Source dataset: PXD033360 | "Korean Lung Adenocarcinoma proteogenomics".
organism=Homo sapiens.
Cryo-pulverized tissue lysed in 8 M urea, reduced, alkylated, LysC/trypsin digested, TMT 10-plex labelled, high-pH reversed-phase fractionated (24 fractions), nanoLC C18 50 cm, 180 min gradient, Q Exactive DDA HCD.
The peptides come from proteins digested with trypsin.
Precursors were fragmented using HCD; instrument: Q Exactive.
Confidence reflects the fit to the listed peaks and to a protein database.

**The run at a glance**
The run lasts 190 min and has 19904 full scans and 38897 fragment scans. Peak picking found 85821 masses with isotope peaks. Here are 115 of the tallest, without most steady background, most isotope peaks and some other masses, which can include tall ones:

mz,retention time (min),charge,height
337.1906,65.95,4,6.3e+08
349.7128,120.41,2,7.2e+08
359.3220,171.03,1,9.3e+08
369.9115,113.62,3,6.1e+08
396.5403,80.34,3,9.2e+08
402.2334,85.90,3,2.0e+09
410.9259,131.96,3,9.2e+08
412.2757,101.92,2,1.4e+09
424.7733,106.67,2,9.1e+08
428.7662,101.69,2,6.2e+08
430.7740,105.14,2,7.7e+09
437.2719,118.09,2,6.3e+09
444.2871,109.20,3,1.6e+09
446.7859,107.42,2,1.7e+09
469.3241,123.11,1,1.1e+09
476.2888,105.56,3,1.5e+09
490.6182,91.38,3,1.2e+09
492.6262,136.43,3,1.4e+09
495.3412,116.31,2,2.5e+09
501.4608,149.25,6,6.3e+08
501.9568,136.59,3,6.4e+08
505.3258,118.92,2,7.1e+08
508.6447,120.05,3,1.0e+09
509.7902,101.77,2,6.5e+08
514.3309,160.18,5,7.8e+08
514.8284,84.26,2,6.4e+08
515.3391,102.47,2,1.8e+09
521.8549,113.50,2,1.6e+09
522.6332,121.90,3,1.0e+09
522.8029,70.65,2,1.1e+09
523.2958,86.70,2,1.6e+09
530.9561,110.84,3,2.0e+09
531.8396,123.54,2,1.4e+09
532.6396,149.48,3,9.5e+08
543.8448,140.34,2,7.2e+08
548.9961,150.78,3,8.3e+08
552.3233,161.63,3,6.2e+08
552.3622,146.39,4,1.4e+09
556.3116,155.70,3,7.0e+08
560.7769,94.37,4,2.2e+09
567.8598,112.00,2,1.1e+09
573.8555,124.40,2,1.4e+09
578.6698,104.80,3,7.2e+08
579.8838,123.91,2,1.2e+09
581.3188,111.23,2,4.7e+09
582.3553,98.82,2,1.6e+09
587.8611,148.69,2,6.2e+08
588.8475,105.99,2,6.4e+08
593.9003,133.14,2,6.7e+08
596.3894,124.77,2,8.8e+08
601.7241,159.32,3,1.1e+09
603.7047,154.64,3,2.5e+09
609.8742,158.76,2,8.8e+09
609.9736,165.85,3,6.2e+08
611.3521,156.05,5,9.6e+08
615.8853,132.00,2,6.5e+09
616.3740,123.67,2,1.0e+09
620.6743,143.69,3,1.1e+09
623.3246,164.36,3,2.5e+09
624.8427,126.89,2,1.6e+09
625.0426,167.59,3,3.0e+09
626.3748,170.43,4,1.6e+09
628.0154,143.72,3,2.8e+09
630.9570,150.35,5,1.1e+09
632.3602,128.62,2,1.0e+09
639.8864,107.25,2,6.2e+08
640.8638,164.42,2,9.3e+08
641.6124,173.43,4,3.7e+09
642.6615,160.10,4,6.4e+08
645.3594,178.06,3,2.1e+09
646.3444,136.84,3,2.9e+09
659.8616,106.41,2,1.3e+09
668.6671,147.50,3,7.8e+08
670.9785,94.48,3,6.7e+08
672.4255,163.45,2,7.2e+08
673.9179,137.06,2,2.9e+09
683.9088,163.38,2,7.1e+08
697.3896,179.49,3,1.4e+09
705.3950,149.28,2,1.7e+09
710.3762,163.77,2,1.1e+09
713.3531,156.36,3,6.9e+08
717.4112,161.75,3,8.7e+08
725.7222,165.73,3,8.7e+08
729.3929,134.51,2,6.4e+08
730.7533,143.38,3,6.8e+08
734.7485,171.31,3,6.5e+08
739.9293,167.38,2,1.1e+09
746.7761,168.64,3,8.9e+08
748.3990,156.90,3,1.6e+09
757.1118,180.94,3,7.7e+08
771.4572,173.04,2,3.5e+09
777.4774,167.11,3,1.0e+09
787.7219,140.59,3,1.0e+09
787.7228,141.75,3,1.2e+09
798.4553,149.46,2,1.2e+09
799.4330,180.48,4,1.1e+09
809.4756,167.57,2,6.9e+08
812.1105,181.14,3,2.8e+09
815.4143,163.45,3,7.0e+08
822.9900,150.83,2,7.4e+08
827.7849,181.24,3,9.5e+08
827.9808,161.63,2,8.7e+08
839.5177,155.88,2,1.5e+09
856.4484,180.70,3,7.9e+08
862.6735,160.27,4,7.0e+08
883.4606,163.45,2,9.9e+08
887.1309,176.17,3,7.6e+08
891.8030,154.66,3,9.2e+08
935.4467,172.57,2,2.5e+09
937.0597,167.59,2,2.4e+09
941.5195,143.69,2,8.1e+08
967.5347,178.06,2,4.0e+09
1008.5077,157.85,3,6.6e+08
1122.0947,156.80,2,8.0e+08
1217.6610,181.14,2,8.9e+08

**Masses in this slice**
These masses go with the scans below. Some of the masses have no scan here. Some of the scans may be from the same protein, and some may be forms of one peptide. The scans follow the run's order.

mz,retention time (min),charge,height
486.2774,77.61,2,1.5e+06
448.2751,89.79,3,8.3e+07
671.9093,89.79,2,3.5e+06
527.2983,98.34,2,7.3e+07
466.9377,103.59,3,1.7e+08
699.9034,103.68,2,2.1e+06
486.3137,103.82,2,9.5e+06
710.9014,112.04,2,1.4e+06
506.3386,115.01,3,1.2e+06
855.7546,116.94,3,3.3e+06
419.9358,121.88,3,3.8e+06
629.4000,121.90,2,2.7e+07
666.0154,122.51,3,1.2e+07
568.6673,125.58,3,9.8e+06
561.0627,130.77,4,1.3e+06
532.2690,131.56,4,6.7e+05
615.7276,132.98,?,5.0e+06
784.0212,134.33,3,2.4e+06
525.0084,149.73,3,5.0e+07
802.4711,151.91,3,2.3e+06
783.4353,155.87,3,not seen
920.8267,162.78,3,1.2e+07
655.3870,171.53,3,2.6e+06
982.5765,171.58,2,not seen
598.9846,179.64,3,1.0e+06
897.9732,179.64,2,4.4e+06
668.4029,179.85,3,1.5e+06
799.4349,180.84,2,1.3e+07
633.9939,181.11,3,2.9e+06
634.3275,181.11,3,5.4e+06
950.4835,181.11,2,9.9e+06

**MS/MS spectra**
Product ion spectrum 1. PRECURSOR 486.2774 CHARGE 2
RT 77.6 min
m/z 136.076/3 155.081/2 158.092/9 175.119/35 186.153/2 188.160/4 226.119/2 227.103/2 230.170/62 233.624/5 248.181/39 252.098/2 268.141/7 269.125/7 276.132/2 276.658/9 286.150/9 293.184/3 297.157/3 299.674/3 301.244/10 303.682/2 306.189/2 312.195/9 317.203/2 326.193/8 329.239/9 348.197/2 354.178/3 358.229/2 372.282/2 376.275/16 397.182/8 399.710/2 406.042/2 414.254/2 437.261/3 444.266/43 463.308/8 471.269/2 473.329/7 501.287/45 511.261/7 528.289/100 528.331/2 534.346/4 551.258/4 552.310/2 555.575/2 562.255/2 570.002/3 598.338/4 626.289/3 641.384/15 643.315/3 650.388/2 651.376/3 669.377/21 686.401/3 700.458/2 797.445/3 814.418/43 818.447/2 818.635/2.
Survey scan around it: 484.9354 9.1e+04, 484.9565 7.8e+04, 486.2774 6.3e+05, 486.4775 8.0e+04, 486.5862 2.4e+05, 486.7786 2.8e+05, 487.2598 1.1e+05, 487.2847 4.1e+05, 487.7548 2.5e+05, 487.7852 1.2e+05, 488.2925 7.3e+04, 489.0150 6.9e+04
Potential peptides: {"(+229.16)-VDGPAQR": 0.99}
Protein: Protein disulfide-isomerase A2 (PDIA2, Q13087)
Fragment assignments: 175.119 -> y(1) | 471.269 -> y(4) | 528.289 -> y(5) | 643.315 -> y(6) | 329.239 -> b(1) | 444.266 -> b(2) | 501.287 -> b(3) | 598.338 -> b(4) | 669.377 -> b(5) | 158.092 -> y(1)-NH3 | 286.150 -> y(2)-NH3 | 511.261 -> y(5)-NH3 | 626.289 -> y(6)-NH3 | 301.244 -> a(1) | 641.384 -> a(5) | 155.081 -> GP internal | 226.119 -> GPA internal | 297.157 -> PAQ internal | 354.178 -> GPAQ internal | 230.170 -> intact tag

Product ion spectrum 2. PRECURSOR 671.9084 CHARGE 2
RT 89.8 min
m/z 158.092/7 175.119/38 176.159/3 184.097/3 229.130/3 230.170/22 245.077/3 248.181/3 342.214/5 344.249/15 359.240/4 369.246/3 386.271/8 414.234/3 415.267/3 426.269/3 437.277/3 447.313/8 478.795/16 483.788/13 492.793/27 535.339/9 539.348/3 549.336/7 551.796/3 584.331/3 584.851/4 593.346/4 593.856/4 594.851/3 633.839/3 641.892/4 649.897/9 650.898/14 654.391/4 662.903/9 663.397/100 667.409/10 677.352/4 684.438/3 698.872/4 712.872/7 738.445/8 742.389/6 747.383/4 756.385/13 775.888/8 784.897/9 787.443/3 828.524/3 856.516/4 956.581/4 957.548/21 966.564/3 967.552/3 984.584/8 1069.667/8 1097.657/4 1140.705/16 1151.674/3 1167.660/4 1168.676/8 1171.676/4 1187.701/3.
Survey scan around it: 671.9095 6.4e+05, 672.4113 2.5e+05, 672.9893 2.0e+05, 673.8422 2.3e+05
Potential peptides: {"(+229.16)-RGLQATQLAR": 0.99}
Protein: Thiosulfate:glutathione sulfurtransferase (TSTD1, Q8NFU3)
Fragment assignments: 175.119 -> y(1) | 359.240 -> y(3) | 787.443 -> y(7) | 957.548 -> y(9) | 386.271 -> b(1) | 684.438 -> b(4) | 856.516 -> b(6) | 984.584 -> b(7) | 492.793 -> b(7)++ | 1097.657 -> b(8) | 549.336 -> b(8)++ | 584.851 -> b(9)++ | 158.092 -> y(1)-NH3 | 229.130 -> y(2)-NH3 | 342.214 -> y(3)-NH3 | 426.269 -> b(2)-NH3 | 539.348 -> b(3)-NH3 | 667.409 -> b(4)-NH3 | 738.445 -> b(5)-NH3 | 966.564 -> b(7)-H2O | 967.552 -> b(7)-NH3 | 483.788 -> b(7)-H2O++ | 1151.674 -> b(9)-NH3 | 828.524 -> a(6) | 956.581 -> a(7) | 1069.667 -> a(8) | 662.903 -> parent-H2O++ | 663.397 -> parent-NH3++ | 414.234 -> LQAT internal | 230.170 -> intact tag

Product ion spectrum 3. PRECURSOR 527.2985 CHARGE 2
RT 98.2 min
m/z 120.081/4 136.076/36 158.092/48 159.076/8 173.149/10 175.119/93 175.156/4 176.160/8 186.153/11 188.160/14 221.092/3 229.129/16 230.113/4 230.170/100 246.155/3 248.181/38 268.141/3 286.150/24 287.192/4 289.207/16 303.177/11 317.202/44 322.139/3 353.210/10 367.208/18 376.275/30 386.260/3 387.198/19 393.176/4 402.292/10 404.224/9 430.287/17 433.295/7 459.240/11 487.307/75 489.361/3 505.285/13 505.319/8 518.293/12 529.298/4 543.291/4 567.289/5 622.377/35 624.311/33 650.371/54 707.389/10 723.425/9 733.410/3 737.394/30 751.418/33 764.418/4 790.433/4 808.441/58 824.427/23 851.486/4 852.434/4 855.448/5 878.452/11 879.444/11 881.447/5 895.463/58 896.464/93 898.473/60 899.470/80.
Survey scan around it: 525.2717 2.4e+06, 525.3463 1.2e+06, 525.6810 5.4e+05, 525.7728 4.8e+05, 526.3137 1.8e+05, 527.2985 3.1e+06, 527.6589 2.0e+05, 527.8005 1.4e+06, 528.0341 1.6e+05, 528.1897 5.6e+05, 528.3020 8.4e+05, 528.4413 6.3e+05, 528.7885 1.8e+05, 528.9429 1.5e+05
Potential peptides: {"(+229.16)-SLGYTGAR": 0.99}
Protein: Thiosulfate:glutathione sulfurtransferase (TSTD1, Q8NFU3)
Fragment assignments: 175.119 -> y(1) | 246.155 -> y(2) | 303.177 -> y(3) | 404.224 -> y(4) | 567.289 -> y(5) | 624.311 -> y(6) | 737.394 -> y(7) | 317.202 -> b(1) | 430.287 -> b(2) | 487.307 -> b(3) | 650.371 -> b(4) | 751.418 -> b(5) | 808.441 -> b(6) | 158.092 -> y(1)-NH3 | 229.129 -> y(2)-NH3 | 286.150 -> y(3)-NH3 | 387.198 -> y(4)-NH3 | 733.410 -> b(5)-H2O | 790.433 -> b(6)-H2O | 289.207 -> a(1) | 402.292 -> a(2) | 622.377 -> a(4) | 723.425 -> a(5) | 518.293 -> parent-H2O++ | 159.076 -> TG internal | 221.092 -> GY internal | 230.113 -> TGA internal | 322.139 -> GYT internal | 393.176 -> YTGA internal | 136.076 -> Y immonium | 230.170 -> intact tag

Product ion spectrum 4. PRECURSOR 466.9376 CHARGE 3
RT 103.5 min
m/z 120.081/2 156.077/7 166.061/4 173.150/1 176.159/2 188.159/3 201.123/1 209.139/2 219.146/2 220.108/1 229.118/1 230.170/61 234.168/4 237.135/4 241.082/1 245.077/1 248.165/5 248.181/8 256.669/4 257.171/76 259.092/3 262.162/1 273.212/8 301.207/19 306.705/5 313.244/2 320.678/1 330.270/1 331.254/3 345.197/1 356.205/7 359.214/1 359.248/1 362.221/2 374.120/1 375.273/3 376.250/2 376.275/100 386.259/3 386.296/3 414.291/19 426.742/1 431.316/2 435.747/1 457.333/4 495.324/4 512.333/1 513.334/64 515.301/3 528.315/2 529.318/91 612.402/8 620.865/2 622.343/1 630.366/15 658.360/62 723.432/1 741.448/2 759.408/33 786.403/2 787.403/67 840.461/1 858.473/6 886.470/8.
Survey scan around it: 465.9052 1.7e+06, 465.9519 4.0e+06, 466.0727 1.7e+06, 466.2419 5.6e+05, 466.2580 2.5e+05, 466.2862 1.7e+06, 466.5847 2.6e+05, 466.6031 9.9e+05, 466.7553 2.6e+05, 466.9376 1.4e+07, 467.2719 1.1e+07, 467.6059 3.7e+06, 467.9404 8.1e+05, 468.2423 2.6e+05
Potential peptides: {"(+229.16)-ALDEEVHK(+229.16)": 0.99}
Protein: Glutamine--fructose-6-phosphate aminotransferase [isomerizing] 1 (GFPT1, Q06210)
Fragment assignments: 376.275 -> y(1) | 513.334 -> y(2) | 257.171 -> y(2)++ | 612.402 -> y(3) | 306.705 -> y(3)++ | 741.448 -> y(4) | 435.747 -> y(5)++ | 301.207 -> b(1) | 414.291 -> b(2) | 529.318 -> b(3) | 658.360 -> b(4) | 787.403 -> b(5) | 886.470 -> b(6) | 359.248 -> y(1)-NH3 | 495.324 -> y(2)-H2O | 723.432 -> y(4)-H2O | 362.221 -> y(4)-H2O++ | 426.742 -> y(5)-H2O++ | 273.212 -> a(1) | 386.296 -> a(2) | 630.366 -> a(4) | 759.408 -> a(5) | 858.473 -> a(6) | 201.123 -> LD-CO internal | 209.139 -> VH-CO internal | 229.118 -> LD internal | 237.135 -> VH internal | 241.082 -> EE-H2O internal | 245.077 -> DE internal | 259.092 -> EE internal | 374.120 -> DEE internal | 230.170 -> intact tag

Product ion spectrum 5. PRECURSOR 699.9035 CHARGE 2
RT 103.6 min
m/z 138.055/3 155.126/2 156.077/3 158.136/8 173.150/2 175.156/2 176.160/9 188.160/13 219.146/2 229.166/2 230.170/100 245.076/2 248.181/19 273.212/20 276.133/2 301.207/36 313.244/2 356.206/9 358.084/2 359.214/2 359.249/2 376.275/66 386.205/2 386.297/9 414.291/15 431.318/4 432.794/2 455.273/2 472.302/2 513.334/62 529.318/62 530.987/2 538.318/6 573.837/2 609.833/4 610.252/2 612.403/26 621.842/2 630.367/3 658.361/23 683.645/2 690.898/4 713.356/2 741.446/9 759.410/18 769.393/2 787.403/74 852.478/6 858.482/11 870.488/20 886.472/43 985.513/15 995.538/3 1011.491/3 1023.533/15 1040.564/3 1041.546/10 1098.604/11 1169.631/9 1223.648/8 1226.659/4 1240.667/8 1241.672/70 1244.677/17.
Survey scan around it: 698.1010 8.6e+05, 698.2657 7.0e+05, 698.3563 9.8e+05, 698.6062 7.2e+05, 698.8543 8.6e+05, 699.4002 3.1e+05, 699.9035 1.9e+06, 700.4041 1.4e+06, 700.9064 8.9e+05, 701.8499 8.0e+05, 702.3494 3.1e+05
The same neutral mass as scan 4, in a different charge state and at about the same time. Recurring here: scan 4's b(3), b(4), b(5), b(6), y(1), y(2), y(3) and y(4).
Potential peptides: {"(+229.16)-ALDEEVHK(+229.16)": 0.99}
Protein: Glutamine--fructose-6-phosphate aminotransferase [isomerizing] 1 (GFPT1, Q06210)
Fragment assignments: 376.275 -> y(1) | 513.334 -> y(2) | 612.403 -> y(3) | 741.446 -> y(4) | 870.488 -> y(5) | 985.513 -> y(6) | 1098.604 -> y(7) | 301.207 -> b(1) | 414.291 -> b(2) | 529.318 -> b(3) | 658.361 -> b(4) | 787.403 -> b(5) | 886.472 -> b(6) | 1023.533 -> b(7) | 359.249 -> y(1)-NH3 | 852.478 -> y(5)-H2O | 769.393 -> b(5)-H2O | 273.212 -> a(1) | 386.297 -> a(2) | 630.367 -> a(4) | 759.410 -> a(5) | 858.482 -> a(6) | 995.538 -> a(7) | 690.898 -> parent-H2O++ | 245.076 -> DE internal | 230.170 -> intact tag

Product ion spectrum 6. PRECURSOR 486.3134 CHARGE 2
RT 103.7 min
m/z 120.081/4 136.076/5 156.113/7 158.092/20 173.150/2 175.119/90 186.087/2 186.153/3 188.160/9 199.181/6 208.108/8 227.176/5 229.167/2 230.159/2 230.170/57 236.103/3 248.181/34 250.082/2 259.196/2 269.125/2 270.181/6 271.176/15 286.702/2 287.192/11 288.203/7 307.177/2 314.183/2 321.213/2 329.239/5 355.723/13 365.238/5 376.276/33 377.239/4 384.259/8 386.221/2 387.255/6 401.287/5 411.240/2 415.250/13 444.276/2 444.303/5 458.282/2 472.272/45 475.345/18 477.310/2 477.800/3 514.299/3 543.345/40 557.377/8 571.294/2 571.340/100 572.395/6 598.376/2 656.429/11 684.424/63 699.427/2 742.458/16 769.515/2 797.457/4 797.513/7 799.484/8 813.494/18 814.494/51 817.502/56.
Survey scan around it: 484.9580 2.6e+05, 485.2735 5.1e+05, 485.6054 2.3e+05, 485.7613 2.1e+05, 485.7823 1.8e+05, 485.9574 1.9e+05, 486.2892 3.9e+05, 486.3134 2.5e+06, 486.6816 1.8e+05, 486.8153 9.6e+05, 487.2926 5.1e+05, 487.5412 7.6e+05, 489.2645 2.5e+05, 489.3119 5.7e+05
Potential peptides: {"(+229.16)-GQGVLIR": 0.95}
Protein: Nck-associated protein 1-like (NCKAP1L, P55160)
Fragment assignments: 175.119 -> y(1) | 288.203 -> y(2) | 401.287 -> y(3) | 557.377 -> y(5) | 287.192 -> b(1) | 415.250 -> b(2) | 472.272 -> b(3) | 571.340 -> b(4) | 684.424 -> b(5) | 797.513 -> b(6) | 158.092 -> y(1)-NH3 | 271.176 -> y(2)-NH3 | 384.259 -> y(3)-NH3 | 259.196 -> a(1) | 387.255 -> a(2) | 444.276 -> a(3) | 543.345 -> a(4) | 656.429 -> a(5) | 769.515 -> a(6) | 477.310 -> parent-H2O++ | 477.800 -> parent-NH3++ | 186.087 -> QG internal | 199.181 -> LI-CO internal | 227.176 -> LI internal | 270.181 -> GVL internal | 230.170 -> intact tag

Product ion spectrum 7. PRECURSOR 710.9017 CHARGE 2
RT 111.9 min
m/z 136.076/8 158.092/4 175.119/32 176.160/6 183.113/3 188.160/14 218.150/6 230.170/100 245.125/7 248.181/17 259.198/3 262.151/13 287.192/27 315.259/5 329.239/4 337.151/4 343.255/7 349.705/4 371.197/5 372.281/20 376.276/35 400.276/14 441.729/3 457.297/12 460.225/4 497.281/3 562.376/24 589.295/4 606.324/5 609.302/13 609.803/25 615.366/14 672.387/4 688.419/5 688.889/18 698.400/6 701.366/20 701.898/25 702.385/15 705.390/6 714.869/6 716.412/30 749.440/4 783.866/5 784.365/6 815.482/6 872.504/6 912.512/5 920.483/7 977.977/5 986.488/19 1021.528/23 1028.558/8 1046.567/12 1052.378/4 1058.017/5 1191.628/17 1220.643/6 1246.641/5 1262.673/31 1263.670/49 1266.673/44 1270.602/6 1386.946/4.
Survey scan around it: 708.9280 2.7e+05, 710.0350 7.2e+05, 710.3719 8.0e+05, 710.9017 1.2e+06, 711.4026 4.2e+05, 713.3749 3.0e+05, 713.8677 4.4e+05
Potential peptides: {"(+229.16)-GITNTVGSSISR": 0.99}
Protein: Glutamine--fructose-6-phosphate aminotransferase [isomerizing] 1 (GFPT1, Q06210)
Fragment assignments: 175.119 -> y(1) | 262.151 -> y(2) | 606.324 -> y(6) | 705.390 -> y(7) | 920.483 -> y(9) | 1021.528 -> y(10) | 287.192 -> b(1) | 400.276 -> b(2) | 615.366 -> b(4) | 716.412 -> b(5) | 815.482 -> b(6) | 872.504 -> b(7) | 1046.567 -> b(9) | 158.092 -> y(1)-NH3 | 245.125 -> y(2)-NH3 | 589.295 -> y(6)-NH3 | 698.400 -> b(5)-H2O | 1028.558 -> b(9)-H2O | 259.198 -> a(1) | 372.281 -> a(2) | 688.419 -> a(5) | 701.898 -> parent-H2O++ | 702.385 -> parent-NH3++ | 230.170 -> intact tag

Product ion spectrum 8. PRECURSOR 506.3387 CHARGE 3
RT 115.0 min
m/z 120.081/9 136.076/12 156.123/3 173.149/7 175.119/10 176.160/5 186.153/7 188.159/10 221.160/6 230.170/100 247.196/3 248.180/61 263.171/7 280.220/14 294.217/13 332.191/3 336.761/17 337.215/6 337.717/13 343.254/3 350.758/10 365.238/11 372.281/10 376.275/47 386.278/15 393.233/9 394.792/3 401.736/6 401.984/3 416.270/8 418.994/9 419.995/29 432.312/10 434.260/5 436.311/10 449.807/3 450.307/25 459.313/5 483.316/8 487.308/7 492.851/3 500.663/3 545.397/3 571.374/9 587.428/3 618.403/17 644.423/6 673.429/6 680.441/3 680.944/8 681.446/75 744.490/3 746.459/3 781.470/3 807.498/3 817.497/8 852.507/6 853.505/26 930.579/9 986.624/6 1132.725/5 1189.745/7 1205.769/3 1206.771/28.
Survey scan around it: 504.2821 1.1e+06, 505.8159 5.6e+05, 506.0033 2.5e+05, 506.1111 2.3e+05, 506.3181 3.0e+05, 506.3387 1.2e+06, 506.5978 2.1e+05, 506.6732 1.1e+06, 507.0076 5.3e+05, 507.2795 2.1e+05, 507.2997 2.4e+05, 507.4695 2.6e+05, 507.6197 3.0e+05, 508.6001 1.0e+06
Potential peptides: {"(+229.16)-K(+229.16)LAQLEK(+229.16)": 0.95}
Protein: Guanylate-binding protein 1 (GBP1, P32455) (or a close relative)
Fragment assignments: 376.275 -> y(1) | 618.403 -> y(3) | 746.459 -> y(4) | 817.497 -> y(5) | 930.579 -> y(6) | 587.428 -> b(1) | 294.217 -> b(1)++ | 350.758 -> b(2)++ | 386.278 -> b(3)++ | 450.307 -> b(4)++ | 571.374 -> b(6)++ | 487.308 -> y(2)-H2O | 500.663 -> parent-NH3+++ | 230.170 -> intact tag

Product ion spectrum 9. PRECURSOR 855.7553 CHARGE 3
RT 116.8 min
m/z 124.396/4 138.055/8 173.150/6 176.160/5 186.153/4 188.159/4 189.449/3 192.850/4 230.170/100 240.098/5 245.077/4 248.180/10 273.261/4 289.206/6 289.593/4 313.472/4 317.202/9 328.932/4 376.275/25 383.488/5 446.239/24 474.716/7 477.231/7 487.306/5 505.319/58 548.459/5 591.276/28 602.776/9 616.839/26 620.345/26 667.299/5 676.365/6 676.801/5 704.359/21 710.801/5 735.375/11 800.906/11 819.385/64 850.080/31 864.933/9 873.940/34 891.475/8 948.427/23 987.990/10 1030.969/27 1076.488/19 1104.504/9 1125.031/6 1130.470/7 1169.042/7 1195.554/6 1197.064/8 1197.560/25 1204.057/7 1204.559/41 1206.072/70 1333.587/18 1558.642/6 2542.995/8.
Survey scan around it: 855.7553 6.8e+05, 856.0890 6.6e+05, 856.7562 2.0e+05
Potential peptides: {"(+229.16)-SC(+57.02)NLDEQQELVERDDEK(+229.16)": 0.99}
Protein: Receptor-type tyrosine-protein phosphatase C (PTPRC, P08575)
Fragment assignments: 376.275 -> y(1) | 505.319 -> y(2) | 620.345 -> y(3) | 735.375 -> y(4) | 891.475 -> y(5) | 446.239 -> y(5)++ | 616.839 -> y(8)++ | 873.940 -> y(12)++ | 987.990 -> y(14)++ | 1125.031 -> y(16)++ | 317.202 -> b(1) | 477.231 -> b(2) | 591.276 -> b(3) | 704.359 -> b(4) | 819.385 -> b(5) | 948.427 -> b(6) | 1076.488 -> b(7) | 1333.587 -> b(9) | 1030.969 -> b(15)++ | 487.306 -> y(2)-H2O | 800.906 -> y(11)-NH3++ | 864.933 -> y(12)-H2O++ | 289.206 -> a(1) | 676.365 -> a(4) | 850.080 -> parent-NH3+++ | 245.077 -> DE internal | 230.170 -> intact tag

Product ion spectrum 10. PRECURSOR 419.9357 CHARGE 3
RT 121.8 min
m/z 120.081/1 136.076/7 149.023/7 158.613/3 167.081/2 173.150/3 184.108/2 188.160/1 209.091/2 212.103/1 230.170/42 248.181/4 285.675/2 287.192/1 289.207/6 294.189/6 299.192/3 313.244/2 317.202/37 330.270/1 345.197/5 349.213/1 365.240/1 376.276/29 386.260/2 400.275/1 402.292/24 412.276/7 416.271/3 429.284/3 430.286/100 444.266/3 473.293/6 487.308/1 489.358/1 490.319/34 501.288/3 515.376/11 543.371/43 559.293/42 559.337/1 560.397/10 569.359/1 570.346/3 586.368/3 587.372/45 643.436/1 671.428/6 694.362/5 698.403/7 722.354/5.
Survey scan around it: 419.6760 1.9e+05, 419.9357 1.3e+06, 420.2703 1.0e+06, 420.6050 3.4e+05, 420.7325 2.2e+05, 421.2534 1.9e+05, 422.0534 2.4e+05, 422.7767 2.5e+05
Potential peptides: {"(+229.16)-SLLQPNK(+229.16)": 0.99}
Protein: Complement component C8 alpha chain (C8A, P07357)
Fragment assignments: 376.276 -> y(1) | 490.319 -> y(2) | 587.372 -> y(3) | 294.189 -> y(3)++ | 317.202 -> b(1) | 430.286 -> b(2) | 543.371 -> b(3) | 671.428 -> b(4) | 473.293 -> y(2)-NH3 | 569.359 -> y(3)-H2O | 570.346 -> y(3)-NH3 | 285.675 -> y(3)-NH3++ | 698.403 -> y(4)-NH3 | 412.276 -> b(2)-H2O | 289.207 -> a(1) | 402.292 -> a(2) | 515.376 -> a(3) | 643.436 -> a(4) | 184.108 -> PN-CO internal | 212.103 -> PN internal | 230.170 -> intact tag

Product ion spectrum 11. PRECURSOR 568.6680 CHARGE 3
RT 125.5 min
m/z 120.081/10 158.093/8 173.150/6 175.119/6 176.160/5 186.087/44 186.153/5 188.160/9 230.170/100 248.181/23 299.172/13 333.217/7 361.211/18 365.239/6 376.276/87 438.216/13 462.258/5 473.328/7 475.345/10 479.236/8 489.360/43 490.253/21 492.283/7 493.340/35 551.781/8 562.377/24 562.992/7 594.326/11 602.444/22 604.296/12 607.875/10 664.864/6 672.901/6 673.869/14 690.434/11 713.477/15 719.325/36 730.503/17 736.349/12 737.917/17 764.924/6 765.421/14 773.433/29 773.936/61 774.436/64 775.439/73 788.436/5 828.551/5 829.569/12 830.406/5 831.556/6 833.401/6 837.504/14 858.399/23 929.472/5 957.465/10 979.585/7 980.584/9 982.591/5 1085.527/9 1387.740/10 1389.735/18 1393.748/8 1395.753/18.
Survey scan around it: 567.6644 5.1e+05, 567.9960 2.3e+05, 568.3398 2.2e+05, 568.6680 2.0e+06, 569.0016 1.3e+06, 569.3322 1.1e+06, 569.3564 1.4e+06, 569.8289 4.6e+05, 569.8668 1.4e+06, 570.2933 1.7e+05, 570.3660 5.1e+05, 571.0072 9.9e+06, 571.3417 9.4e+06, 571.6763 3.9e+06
Potential peptides: {"(+229.16)-MENDRVQLLK(+229.16)": 0.99}
Protein: Guanylate-binding protein 1 (GBP1, P32455)
Fragment assignments: 376.276 -> y(1) | 489.360 -> y(2) | 602.444 -> y(3) | 730.503 -> y(4) | 829.569 -> y(5) | 493.340 -> y(6)++ | 607.875 -> y(8)++ | 361.211 -> b(1) | 490.253 -> b(2) | 604.296 -> b(3) | 719.325 -> b(4) | 438.216 -> b(5)++ | 551.781 -> b(7)++ | 664.864 -> b(9)++ | 713.477 -> y(4)-NH3 | 858.399 -> b(5)-NH3 | 957.465 -> b(6)-NH3 | 479.236 -> b(6)-NH3++ | 1085.527 -> b(7)-NH3 | 333.217 -> a(1) | 462.258 -> a(2) | 562.992 -> parent-NH3+++ | 230.170 -> intact tag

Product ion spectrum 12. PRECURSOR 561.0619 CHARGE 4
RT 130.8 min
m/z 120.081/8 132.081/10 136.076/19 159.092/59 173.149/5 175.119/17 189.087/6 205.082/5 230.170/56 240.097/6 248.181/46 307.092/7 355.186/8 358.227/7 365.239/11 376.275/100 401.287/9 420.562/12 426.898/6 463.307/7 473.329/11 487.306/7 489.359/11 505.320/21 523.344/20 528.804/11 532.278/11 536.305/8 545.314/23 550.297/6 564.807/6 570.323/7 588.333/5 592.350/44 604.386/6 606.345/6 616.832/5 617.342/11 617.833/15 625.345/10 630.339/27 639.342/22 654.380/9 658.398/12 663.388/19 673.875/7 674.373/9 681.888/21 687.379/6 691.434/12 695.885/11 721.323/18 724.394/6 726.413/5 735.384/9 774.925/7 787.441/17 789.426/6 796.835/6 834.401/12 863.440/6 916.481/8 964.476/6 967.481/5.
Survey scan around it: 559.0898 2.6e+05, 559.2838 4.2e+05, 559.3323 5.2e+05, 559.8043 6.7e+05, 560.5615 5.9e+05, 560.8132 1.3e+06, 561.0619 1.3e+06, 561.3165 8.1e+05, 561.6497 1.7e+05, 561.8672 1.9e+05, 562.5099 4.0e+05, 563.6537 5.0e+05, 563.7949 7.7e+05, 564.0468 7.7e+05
Potential peptides: {"(+229.16)-RYDRNEITIWASEK(+229.16) picked at isotope +2": 0.99}
Protein: Lysophospholipase D GDPD3 (GDPD3, Q7L5L3)
Fragment assignments: 376.275 -> y(1) | 505.320 -> y(2) | 592.350 -> y(3) | 663.388 -> y(4) | 532.278 -> b(6)++ | 355.186 -> b(6)+++ | 639.342 -> b(8)++ | 695.885 -> b(9)++ | 487.306 -> y(2)-H2O | 630.339 -> b(8)-H2O++ | 136.076 -> Y immonium | 159.092 -> W immonium | 230.170 -> intact tag

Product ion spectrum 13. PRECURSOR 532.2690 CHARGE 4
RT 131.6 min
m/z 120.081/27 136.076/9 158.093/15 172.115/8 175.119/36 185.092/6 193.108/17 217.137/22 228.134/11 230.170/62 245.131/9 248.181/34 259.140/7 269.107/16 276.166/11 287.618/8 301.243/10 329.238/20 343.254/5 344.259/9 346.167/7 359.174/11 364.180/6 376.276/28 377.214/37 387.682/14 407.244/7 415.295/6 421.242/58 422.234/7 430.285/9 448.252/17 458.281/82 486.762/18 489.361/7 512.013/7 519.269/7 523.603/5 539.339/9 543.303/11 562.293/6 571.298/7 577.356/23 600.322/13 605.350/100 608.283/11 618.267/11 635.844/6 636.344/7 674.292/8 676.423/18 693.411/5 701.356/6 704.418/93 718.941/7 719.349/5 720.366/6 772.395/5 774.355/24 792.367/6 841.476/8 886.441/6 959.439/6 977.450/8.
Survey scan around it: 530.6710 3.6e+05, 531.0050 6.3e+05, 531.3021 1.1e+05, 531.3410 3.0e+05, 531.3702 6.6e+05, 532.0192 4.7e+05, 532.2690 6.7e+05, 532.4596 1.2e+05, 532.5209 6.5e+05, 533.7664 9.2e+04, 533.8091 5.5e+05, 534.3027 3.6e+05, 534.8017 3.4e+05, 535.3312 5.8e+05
Potential peptides: {"(+229.16)-VEFVHMLNATM(+15.99)C(+57.02)ATTR": 0.90}
Protein: Serine--tRNA ligase, cytoplasmic (SARS1, P49591)
Fragment assignments: 175.119 -> y(1) | 276.166 -> y(2) | 377.214 -> y(3) | 448.252 -> y(4) | 608.283 -> y(5) | 329.238 -> b(1) | 458.281 -> b(2) | 605.350 -> b(3) | 704.418 -> b(4) | 841.476 -> b(5) | 421.242 -> b(5)++ | 486.762 -> b(6)++ | 543.303 -> b(7)++ | 600.322 -> b(8)++ | 635.844 -> b(9)++ | 158.093 -> y(1)-NH3 | 259.140 -> y(2)-NH3 | 792.367 -> y(7)-CH4SO | 977.450 -> y(9)-CH4SO | 301.243 -> a(1) | 430.285 -> a(2) | 577.356 -> a(3) | 676.423 -> a(4) | 217.137 -> ML-CO internal | 228.134 -> LN internal | 245.131 -> ML internal | 269.107 -> HM internal | 359.174 -> MLN internal | 120.081 -> F immonium | 230.170 -> intact tag | 636.344 -> b(9)++ M+1

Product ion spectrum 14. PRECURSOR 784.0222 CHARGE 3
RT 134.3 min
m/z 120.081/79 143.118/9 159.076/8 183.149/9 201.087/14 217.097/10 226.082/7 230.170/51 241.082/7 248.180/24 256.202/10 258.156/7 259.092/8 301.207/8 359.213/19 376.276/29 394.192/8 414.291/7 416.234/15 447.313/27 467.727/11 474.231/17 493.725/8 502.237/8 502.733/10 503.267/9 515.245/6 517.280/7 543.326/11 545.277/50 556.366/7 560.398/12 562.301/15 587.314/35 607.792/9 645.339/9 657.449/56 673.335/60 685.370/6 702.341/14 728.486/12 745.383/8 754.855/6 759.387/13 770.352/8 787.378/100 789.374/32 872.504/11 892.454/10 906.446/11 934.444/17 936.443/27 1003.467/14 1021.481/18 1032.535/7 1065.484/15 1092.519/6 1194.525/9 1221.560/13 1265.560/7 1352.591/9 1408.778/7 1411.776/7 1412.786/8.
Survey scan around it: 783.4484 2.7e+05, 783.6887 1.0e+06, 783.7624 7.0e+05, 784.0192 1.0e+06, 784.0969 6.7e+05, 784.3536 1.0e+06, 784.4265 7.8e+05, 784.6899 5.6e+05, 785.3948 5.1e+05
Potential peptides: {"(+229.16)-EGEQNFSAEEFSDISEM(+15.99)R": 0.90}
Protein: Nck-associated protein 1-like (NCKAP1L, P55160)
Fragment assignments: 359.213 -> b(1) | 416.234 -> b(2) | 545.277 -> b(3) | 673.335 -> b(4) | 787.378 -> b(5) | 934.444 -> b(6) | 1021.481 -> b(7) | 1092.519 -> b(8) | 1221.560 -> b(9) | 258.156 -> y(2)-CH4SO | 217.097 -> y(3)-H2O++ | 474.231 -> y(4)-CH4SO | 587.314 -> y(5)-CH4SO | 702.341 -> y(6)-CH4SO | 789.374 -> y(7)-CH4SO | 936.443 -> y(8)-CH4SO | 1065.484 -> y(9)-CH4SO | 1194.525 -> y(10)-CH4SO | 1265.560 -> y(11)-CH4SO | 1352.591 -> y(12)-CH4SO | 770.352 -> b(5)-NH3 | 1003.467 -> b(7)-H2O | 517.280 -> a(3) | 645.339 -> a(4) | 759.387 -> a(5) | 906.446 -> a(6) | 120.081 -> F immonium | 230.170 -> intact tag

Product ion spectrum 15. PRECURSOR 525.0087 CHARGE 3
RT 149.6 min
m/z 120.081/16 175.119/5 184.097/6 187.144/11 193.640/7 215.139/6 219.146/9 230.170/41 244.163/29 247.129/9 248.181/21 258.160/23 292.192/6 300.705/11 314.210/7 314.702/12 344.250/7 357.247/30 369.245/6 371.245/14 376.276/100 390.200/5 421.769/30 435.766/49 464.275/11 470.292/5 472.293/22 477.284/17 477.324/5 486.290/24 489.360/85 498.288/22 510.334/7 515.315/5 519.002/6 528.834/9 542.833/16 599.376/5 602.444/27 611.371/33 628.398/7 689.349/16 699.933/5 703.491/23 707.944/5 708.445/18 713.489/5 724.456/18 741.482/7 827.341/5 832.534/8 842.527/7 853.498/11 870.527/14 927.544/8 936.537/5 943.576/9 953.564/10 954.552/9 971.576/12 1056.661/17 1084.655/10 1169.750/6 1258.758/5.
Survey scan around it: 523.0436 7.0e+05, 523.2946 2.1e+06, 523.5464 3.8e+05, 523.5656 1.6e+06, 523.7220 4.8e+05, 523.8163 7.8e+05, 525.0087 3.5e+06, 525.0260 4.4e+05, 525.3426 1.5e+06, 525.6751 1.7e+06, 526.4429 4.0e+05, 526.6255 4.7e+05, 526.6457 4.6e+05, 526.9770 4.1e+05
Potential peptides: {"(+229.16)-REILETLIK(+229.16)": 0.99}
Protein: Glutamine--fructose-6-phosphate aminotransferase [isomerizing] 1 (GFPT1, Q06210)
Fragment assignments: 376.276 -> y(1) | 489.360 -> y(2) | 602.444 -> y(3) | 703.491 -> y(4) | 832.534 -> y(5) | 193.640 -> b(1)++ | 515.315 -> b(2) | 258.160 -> b(2)++ | 628.398 -> b(3) | 314.702 -> b(3)++ | 741.482 -> b(4) | 371.245 -> b(4)++ | 870.527 -> b(5) | 435.766 -> b(5)++ | 971.576 -> b(6) | 486.290 -> b(6)++ | 1084.655 -> b(7) | 542.833 -> b(7)++ | 599.376 -> b(8)++ | 498.288 -> b(2)-NH3 | 611.371 -> b(3)-NH3 | 724.456 -> b(4)-NH3 | 853.498 -> b(5)-NH3 | 953.564 -> b(6)-H2O | 954.552 -> b(6)-NH3 | 477.284 -> b(6)-H2O++ | 713.489 -> a(4) | 842.527 -> a(5) | 943.576 -> a(6) | 1056.661 -> a(7) | 519.002 -> parent-H2O+++ | 187.144 -> TL-CO internal | 215.139 -> TL internal | 230.170 -> intact tag

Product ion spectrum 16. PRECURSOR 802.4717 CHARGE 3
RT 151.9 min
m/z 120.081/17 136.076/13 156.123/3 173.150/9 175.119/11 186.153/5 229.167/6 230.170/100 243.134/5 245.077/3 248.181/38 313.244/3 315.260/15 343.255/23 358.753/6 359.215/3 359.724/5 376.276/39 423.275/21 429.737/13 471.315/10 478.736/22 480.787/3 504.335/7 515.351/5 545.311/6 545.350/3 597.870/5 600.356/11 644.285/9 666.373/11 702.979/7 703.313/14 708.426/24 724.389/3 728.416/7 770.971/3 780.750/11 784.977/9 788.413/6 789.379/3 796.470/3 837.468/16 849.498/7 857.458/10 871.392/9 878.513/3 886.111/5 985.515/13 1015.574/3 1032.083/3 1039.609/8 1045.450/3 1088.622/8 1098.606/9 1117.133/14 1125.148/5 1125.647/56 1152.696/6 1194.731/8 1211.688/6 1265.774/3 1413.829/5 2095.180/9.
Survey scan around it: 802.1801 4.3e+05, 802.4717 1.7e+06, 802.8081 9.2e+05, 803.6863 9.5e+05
Potential peptides: {"(+229.16)-LQEQEQLLK(+229.16)EGFQK(+229.16)": 0.99}
Protein: Guanylate-binding protein 1 (GBP1, P32455)
Fragment assignments: 376.276 -> y(1) | 504.335 -> y(2) | 708.426 -> y(4) | 837.468 -> y(5) | 1194.731 -> y(6) | 597.870 -> y(6)++ | 1032.083 -> y(13)++ | 343.255 -> b(1) | 471.315 -> b(2) | 600.356 -> b(3) | 728.416 -> b(4) | 857.458 -> b(5) | 985.515 -> b(6) | 1098.606 -> b(7) | 1211.688 -> b(8) | 784.977 -> b(9)++ | 849.498 -> b(10)++ | 1015.574 -> b(13)++ | 315.260 -> a(1) | 796.470 -> parent-H2O+++ | 120.081 -> F immonium | 230.170 -> intact tag

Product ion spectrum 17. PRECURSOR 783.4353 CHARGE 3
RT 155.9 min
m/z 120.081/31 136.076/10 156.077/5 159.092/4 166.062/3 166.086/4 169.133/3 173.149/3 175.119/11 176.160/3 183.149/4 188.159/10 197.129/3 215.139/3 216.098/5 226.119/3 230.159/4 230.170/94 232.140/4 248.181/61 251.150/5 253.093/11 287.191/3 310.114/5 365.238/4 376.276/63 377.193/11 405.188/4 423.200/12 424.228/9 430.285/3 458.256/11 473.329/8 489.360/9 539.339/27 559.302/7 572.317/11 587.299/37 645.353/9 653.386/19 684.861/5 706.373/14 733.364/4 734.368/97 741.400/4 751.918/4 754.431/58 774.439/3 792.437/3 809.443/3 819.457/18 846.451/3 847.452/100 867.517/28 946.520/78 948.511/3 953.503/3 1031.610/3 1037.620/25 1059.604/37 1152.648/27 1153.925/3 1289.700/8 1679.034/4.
Potential peptides: {"(+229.16)-NNEFIVIHN(+0.98)GIITNYK(+229.16)": 0.99}
Protein: Glutamine--fructose-6-phosphate aminotransferase [isomerizing] 1 (GFPT1, Q06210)
Fragment assignments: 376.276 -> y(1) | 539.339 -> y(2) | 653.386 -> y(3) | 754.431 -> y(4) | 867.517 -> y(5) | 1037.620 -> y(7) | 1152.648 -> y(8) | 1289.700 -> y(9) | 645.353 -> y(9)++ | 458.256 -> b(2) | 587.299 -> b(3) | 734.368 -> b(4) | 847.452 -> b(5) | 946.520 -> b(6) | 1059.604 -> b(7) | 684.861 -> b(10)++ | 741.400 -> b(11)++ | 559.302 -> a(3) | 706.373 -> a(4) | 819.457 -> a(5) | 1031.610 -> a(7) | 197.129 -> IT-H2O internal | 215.139 -> IT internal | 216.098 -> TN internal | 251.150 -> IH internal | 253.093 -> HN(+0.98) internal | 310.114 -> HN(+0.98)G internal | 423.200 -> IHN(+0.98)G internal | 120.081 -> F immonium | 136.076 -> Y immonium | 230.170 -> intact tag

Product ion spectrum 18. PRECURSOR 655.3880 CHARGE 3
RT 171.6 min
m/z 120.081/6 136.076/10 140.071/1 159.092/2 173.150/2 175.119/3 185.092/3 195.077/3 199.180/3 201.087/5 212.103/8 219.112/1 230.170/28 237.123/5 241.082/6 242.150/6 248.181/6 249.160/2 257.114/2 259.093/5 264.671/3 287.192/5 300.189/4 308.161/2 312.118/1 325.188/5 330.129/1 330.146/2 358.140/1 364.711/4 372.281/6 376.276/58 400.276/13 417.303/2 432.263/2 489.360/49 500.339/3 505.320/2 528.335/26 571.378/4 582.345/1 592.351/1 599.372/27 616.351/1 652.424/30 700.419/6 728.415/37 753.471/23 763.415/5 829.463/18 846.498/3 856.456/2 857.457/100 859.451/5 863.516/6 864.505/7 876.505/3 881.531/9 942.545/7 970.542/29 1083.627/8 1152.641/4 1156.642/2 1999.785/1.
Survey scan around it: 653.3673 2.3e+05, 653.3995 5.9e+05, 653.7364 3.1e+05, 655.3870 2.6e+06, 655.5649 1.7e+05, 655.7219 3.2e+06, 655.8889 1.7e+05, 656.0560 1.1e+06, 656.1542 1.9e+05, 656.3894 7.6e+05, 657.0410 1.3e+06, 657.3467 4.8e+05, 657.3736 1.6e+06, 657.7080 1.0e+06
Potential peptides: {"(+229.16)-GIQAEEILQTYLK(+229.16)": 0.99}
Protein: Guanylate-binding protein 1 (GBP1, P32455) (or a close relative)
Fragment assignments: 376.276 -> y(1) | 489.360 -> y(2) | 652.424 -> y(3) | 753.471 -> y(4) | 881.531 -> y(5) | 287.192 -> b(1) | 400.276 -> b(2) | 528.335 -> b(3) | 599.372 -> b(4) | 728.415 -> b(5) | 857.457 -> b(6) | 970.542 -> b(7) | 1083.627 -> b(8) | 863.516 -> y(5)-H2O | 864.505 -> y(5)-NH3 | 432.263 -> y(5)-H2O++ | 582.345 -> b(4)-NH3 | 372.281 -> a(2) | 500.339 -> a(3) | 571.378 -> a(4) | 700.419 -> a(5) | 829.463 -> a(6) | 942.545 -> a(7) | 201.087 -> AE internal | 241.082 -> EE-H2O internal | 242.150 -> IQ internal | 259.093 -> EE internal | 312.118 -> AEE-H2O internal | 330.129 -> AEE internal | 136.076 -> Y immonium | 230.170 -> intact tag

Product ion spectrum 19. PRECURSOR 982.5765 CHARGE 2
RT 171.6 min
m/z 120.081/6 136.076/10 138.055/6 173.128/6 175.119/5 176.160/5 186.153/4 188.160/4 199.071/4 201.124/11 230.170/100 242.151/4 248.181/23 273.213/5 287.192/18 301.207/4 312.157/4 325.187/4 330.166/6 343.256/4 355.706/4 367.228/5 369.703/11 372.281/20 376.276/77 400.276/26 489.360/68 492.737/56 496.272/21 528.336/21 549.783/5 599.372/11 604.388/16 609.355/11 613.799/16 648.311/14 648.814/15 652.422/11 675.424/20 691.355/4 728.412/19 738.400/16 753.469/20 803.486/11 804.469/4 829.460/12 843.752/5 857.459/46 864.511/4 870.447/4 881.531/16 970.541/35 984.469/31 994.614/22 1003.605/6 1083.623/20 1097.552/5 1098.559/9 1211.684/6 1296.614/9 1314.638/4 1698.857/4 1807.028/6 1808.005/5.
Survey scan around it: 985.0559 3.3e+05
Same neutral mass as scan 18, at another charge and at about the same time. Recurring here: that scan's b(6), b(7), b(8), y(1), y(2), y(3), y(4) and y(5).
Potential peptides: {"(+229.16)-GIQAEEILQTYLK(+229.16)": 0.99}
Protein: Guanylate-binding protein 1 (GBP1, P32455) (or a close relative)
Fragment assignments: 376.276 -> y(1) | 489.360 -> y(2) | 652.422 -> y(3) | 753.469 -> y(4) | 881.531 -> y(5) | 994.614 -> y(6) | 287.192 -> b(1) | 400.276 -> b(2) | 528.336 -> b(3) | 599.372 -> b(4) | 728.412 -> b(5) | 857.459 -> b(6) | 970.541 -> b(7) | 1083.623 -> b(8) | 1211.684 -> b(9) | 864.511 -> y(5)-NH3 | 372.281 -> a(2) | 829.460 -> a(6) | 242.151 -> IQ internal | 136.076 -> Y immonium | 230.170 -> intact tag

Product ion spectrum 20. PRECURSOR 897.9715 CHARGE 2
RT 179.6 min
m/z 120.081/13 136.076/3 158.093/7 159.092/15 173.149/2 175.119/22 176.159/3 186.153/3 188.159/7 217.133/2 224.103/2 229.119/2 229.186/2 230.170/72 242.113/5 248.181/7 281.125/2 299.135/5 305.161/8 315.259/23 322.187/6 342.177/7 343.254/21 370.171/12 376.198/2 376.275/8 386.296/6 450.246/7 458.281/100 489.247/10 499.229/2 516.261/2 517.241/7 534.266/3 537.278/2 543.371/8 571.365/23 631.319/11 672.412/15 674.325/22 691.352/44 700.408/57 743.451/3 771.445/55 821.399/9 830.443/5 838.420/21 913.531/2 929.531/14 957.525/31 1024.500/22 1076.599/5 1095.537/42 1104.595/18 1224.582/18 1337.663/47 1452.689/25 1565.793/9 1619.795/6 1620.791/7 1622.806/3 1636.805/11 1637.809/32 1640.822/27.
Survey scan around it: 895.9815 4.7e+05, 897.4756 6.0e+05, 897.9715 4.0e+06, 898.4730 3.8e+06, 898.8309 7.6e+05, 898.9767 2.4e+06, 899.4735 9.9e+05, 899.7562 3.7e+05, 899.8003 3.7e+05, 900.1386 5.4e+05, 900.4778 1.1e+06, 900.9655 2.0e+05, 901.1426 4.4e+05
Potential peptides: {"(+229.16)-LDLEAWFPGSGAFR": 0.99}
Protein: Serine--tRNA ligase, cytoplasmic (SARS1, P49591)
Fragment assignments: 175.119 -> y(1) | 322.187 -> y(2) | 450.246 -> y(4) | 537.278 -> y(5) | 691.352 -> y(7) | 838.420 -> y(8) | 1024.500 -> y(9) | 1095.537 -> y(10) | 1224.582 -> y(11) | 1337.663 -> y(12) | 1452.689 -> y(13) | 343.254 -> b(1) | 458.281 -> b(2) | 571.365 -> b(3) | 700.408 -> b(4) | 771.445 -> b(5) | 957.525 -> b(6) | 1104.595 -> b(7) | 158.093 -> y(1)-NH3 | 305.161 -> y(2)-NH3 | 376.198 -> y(3)-NH3 | 674.325 -> y(7)-NH3 | 821.399 -> y(8)-NH3 | 315.259 -> a(1) | 543.371 -> a(3) | 672.412 -> a(4) | 743.451 -> a(5) | 929.531 -> a(6) | 1076.599 -> a(7) | 224.103 -> PGS-H2O internal | 229.119 -> DL internal | 242.113 -> PGS internal | 299.135 -> PGSG internal | 370.171 -> PGSGA internal | 517.241 -> PGSGAF internal | 120.081 -> F immonium | 159.092 -> W immonium | 230.170 -> intact tag

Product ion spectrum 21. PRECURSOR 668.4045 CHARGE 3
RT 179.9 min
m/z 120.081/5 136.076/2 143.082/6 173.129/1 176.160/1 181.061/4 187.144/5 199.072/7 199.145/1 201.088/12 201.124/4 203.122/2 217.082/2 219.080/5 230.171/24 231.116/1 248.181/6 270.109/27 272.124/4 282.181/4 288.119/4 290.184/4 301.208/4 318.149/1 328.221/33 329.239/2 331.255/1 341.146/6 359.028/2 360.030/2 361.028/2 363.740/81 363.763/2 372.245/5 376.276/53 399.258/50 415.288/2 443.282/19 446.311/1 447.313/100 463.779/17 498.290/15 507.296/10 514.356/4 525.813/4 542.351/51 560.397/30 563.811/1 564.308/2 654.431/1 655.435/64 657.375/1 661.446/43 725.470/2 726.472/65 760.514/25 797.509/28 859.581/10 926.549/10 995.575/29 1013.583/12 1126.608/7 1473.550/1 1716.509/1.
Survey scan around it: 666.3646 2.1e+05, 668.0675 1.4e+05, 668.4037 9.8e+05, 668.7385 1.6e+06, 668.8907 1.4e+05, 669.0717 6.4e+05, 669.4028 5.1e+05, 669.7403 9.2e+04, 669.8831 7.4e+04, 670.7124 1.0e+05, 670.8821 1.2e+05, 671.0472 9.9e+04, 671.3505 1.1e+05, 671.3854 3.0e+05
Potential peptides: {"(+229.16)-AAAVLAAESMVVTLAK(+229.16)": 0.99}
Protein: Protein disulfide-isomerase A2 (PDIA2, Q13087)
Fragment assignments: 376.276 -> y(1) | 447.313 -> y(2) | 560.397 -> y(3) | 661.446 -> y(4) | 760.514 -> y(5) | 859.581 -> y(6) | 301.208 -> b(1) | 372.245 -> b(2) | 443.282 -> b(3) | 542.351 -> b(4) | 655.435 -> b(5) | 726.472 -> b(6) | 797.509 -> b(7) | 926.549 -> b(8) | 1013.583 -> b(9) | 995.575 -> b(9)-H2O | 1126.608 -> b(10)-H2O | 415.288 -> a(3) | 514.356 -> a(4) | 143.082 -> AA internal | 173.129 -> VT-CO internal | 199.072 -> ES-H2O internal | 199.145 -> VV internal | 201.088 -> AE internal | 201.124 -> VT internal | 203.122 -> MV-CO internal | 217.082 -> ES internal | 219.080 -> SM internal | 231.116 -> MV internal | 270.109 -> AES-H2O internal | 272.124 -> AAE internal | 288.119 -> AES internal | 318.149 -> SMV internal | 230.171 -> intact tag

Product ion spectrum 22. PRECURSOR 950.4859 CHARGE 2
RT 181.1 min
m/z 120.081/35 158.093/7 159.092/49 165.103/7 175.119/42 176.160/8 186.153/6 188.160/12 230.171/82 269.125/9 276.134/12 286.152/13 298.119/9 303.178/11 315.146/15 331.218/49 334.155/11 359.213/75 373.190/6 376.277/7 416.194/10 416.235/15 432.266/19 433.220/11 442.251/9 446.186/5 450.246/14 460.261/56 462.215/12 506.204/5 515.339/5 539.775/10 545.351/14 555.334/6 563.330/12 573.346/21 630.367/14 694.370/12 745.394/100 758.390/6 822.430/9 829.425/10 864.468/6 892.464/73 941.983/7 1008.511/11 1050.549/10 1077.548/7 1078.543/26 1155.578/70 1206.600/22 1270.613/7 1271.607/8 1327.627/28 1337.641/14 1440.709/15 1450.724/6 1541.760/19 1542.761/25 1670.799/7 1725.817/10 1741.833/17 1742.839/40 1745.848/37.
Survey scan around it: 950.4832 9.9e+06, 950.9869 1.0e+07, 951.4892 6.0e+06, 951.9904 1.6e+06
Potential peptides: {"(+229.16)-ETIGDFWQMIFQR": 0.99}
Protein: Receptor-type tyrosine-protein phosphatase C (PTPRC, P08575)
Fragment assignments: 175.119 -> y(1) | 303.178 -> y(2) | 450.246 -> y(3) | 563.330 -> y(4) | 694.370 -> y(5) | 822.430 -> y(6) | 1008.511 -> y(7) | 1155.578 -> y(8) | 1270.613 -> y(9) | 1327.627 -> y(10) | 1440.709 -> y(11) | 1541.760 -> y(12) | 359.213 -> b(1) | 460.261 -> b(2) | 573.346 -> b(3) | 630.367 -> b(4) | 745.394 -> b(5) | 892.464 -> b(6) | 1078.543 -> b(7) | 1206.600 -> b(8) | 1337.641 -> b(9) | 1450.724 -> b(10) | 158.093 -> y(1)-NH3 | 286.152 -> y(2)-NH3 | 433.220 -> y(3)-NH3 | 442.251 -> b(2)-H2O | 555.334 -> b(3)-H2O | 331.218 -> a(1) | 432.266 -> a(2) | 545.351 -> a(3) | 864.468 -> a(6) | 1050.549 -> a(7) | 276.134 -> FQ internal | 315.146 -> WQ internal | 334.155 -> FW internal | 373.190 -> QMI internal | 446.186 -> WQM internal | 462.215 -> FWQ internal | 506.204 -> GDFW internal | 120.081 -> F immonium | 159.092 -> W immonium | 230.171 -> intact tag | 1271.607 -> y(9) M+1 | 1542.761 -> y(12) M+1

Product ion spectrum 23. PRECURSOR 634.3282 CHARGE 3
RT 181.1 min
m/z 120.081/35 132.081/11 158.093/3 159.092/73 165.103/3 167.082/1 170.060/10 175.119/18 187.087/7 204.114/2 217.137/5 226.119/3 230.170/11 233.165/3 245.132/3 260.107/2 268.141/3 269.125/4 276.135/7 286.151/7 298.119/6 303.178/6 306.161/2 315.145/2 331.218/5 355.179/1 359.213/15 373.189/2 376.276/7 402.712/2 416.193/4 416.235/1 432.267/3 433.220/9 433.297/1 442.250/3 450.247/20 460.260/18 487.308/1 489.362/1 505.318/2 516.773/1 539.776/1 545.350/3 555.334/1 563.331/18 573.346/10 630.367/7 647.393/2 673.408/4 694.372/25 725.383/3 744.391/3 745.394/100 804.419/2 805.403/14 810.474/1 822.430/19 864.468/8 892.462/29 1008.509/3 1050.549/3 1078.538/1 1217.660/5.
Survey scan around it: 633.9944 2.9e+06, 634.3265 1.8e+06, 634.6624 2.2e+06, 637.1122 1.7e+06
Potential peptides: {"(+229.16)-ETIGDFWQMIFQR picked at isotope +1": 0.99}
Protein: Receptor-type tyrosine-protein phosphatase C (PTPRC, P08575)
Fragment assignments: 175.119 -> y(1) | 303.178 -> y(2) | 450.247 -> y(3) | 563.331 -> y(4) | 694.372 -> y(5) | 822.430 -> y(6) | 1008.509 -> y(7) | 359.213 -> b(1) | 460.260 -> b(2) | 573.346 -> b(3) | 630.367 -> b(4) | 745.394 -> b(5) | 892.462 -> b(6) | 1078.538 -> b(7) | 158.093 -> y(1)-NH3 | 286.151 -> y(2)-NH3 | 433.220 -> y(3)-NH3 | 805.403 -> y(6)-NH3 | 442.250 -> b(2)-H2O | 555.334 -> b(3)-H2O | 331.218 -> a(1) | 432.267 -> a(2) | 545.350 -> a(3) | 864.468 -> a(6) | 1050.549 -> a(7) | 217.137 -> MI-CO internal | 245.132 -> MI internal | 260.107 -> QM internal | 276.135 -> FQ internal | 315.145 -> WQ internal | 373.189 -> QMI internal | 120.081 -> F immonium | 159.092 -> W immonium | 230.170 -> intact tag

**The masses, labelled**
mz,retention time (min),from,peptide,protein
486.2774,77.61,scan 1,(+229.16)-VDGPAQR,PDIA2
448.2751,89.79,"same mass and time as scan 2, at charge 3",(+229.16)-RGLQATQLAR,TSTD1
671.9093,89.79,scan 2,(+229.16)-RGLQATQLAR,TSTD1
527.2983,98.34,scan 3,(+229.16)-SLGYTGAR,TSTD1
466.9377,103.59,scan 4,(+229.16)-ALDEEVHK(+229.16),GFPT1
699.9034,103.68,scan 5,(+229.16)-ALDEEVHK(+229.16),GFPT1
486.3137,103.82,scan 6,(+229.16)-GQGVLIR,NCKAP1L
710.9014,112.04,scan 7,(+229.16)-GITNTVGSSISR,GFPT1
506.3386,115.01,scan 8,(+229.16)-K(+229.16)LAQLEK(+229.16),GBP1 (or a close relative)
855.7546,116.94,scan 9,(+229.16)-SC(+57.02)NLDEQQELVERDDEK(+229.16),PTPRC
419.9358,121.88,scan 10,(+229.16)-SLLQPNK(+229.16),C8A
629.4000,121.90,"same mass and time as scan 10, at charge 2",(+229.16)-SLLQPNK(+229.16),C8A
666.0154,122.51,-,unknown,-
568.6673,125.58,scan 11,(+229.16)-MENDRVQLLK(+229.16),GBP1
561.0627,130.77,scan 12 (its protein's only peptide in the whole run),(+229.16)-RYDRNEITIWASEK(+229.16) picked at isotope +2,GDPD3 (rests on one peptide)
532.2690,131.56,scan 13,(+229.16)-VEFVHMLNATM(+15.99)C(+57.02)ATTR,SARS1
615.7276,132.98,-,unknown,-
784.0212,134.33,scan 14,(+229.16)-EGEQNFSAEEFSDISEM(+15.99)R,NCKAP1L
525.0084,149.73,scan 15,(+229.16)-REILETLIK(+229.16),GFPT1
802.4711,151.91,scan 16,(+229.16)-LQEQEQLLK(+229.16)EGFQK(+229.16),GBP1
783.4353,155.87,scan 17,(+229.16)-NNEFIVIHN(+0.98)GIITNYK(+229.16),GFPT1
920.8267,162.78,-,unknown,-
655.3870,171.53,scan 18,(+229.16)-GIQAEEILQTYLK(+229.16),GBP1 (or a close relative)
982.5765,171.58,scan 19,(+229.16)-GIQAEEILQTYLK(+229.16),GBP1 (or a close relative)
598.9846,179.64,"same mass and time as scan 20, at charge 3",(+229.16)-LDLEAWFPGSGAFR,SARS1
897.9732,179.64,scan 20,(+229.16)-LDLEAWFPGSGAFR,SARS1
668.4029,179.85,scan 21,(+229.16)-AAAVLAAESMVVTLAK(+229.16),PDIA2
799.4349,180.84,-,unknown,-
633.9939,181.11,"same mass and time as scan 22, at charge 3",(+229.16)-ETIGDFWQMIFQR,PTPRC
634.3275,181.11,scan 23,(+229.16)-ETIGDFWQMIFQR picked at isotope +1,PTPRC
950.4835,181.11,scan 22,(+229.16)-ETIGDFWQMIFQR,PTPRC

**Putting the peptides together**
- Scans 1 and 21: 2 peptides of Protein disulfide-isomerase A2 (PDIA2, Q13087). These scans cover residues 84-106 of its 525 residues.
- Scans 2 and 3: 2 peptides of Thiosulfate:glutathione sulfurtransferase (TSTD1, Q8NFU3). These scans cover residues 84-101 of its 115 residues.
- Scans 4, 5, 7, 15 and 17: 4 peptides of Glutamine--fructose-6-phosphate aminotransferase [isomerizing] 1 (GFPT1, Q06210). These scans cover residues 17-25, 68-75, 115-130 and 463-474 of its 699 residues.
- Scans 6 and 14: 2 peptides of Nck-associated protein 1-like (NCKAP1L, P55160). These scans cover residues 22-28 and 821-838 of its 1127 residues.
- Scans 8, 11, 16, 18 and 19: 4 peptides of Guanylate-binding protein 1 (GBP1, P32455). These scans cover residues 246-252, 454-466, 535-544 and 554-567 of its 592 residues. 2 of the peptides could also come from a close relative.
- Scans 9, 22 and 23: 2 peptides of Receptor-type tyrosine-protein phosphatase C (PTPRC, P08575). These scans cover residues 609-625 and 1041-1053 of its 1306 residues.
- Scans 13 and 20: 2 peptides of Serine--tRNA ligase, cytoplasmic (SARS1, P49591). These scans cover residues 377-390 and 420-435 of its 514 residues.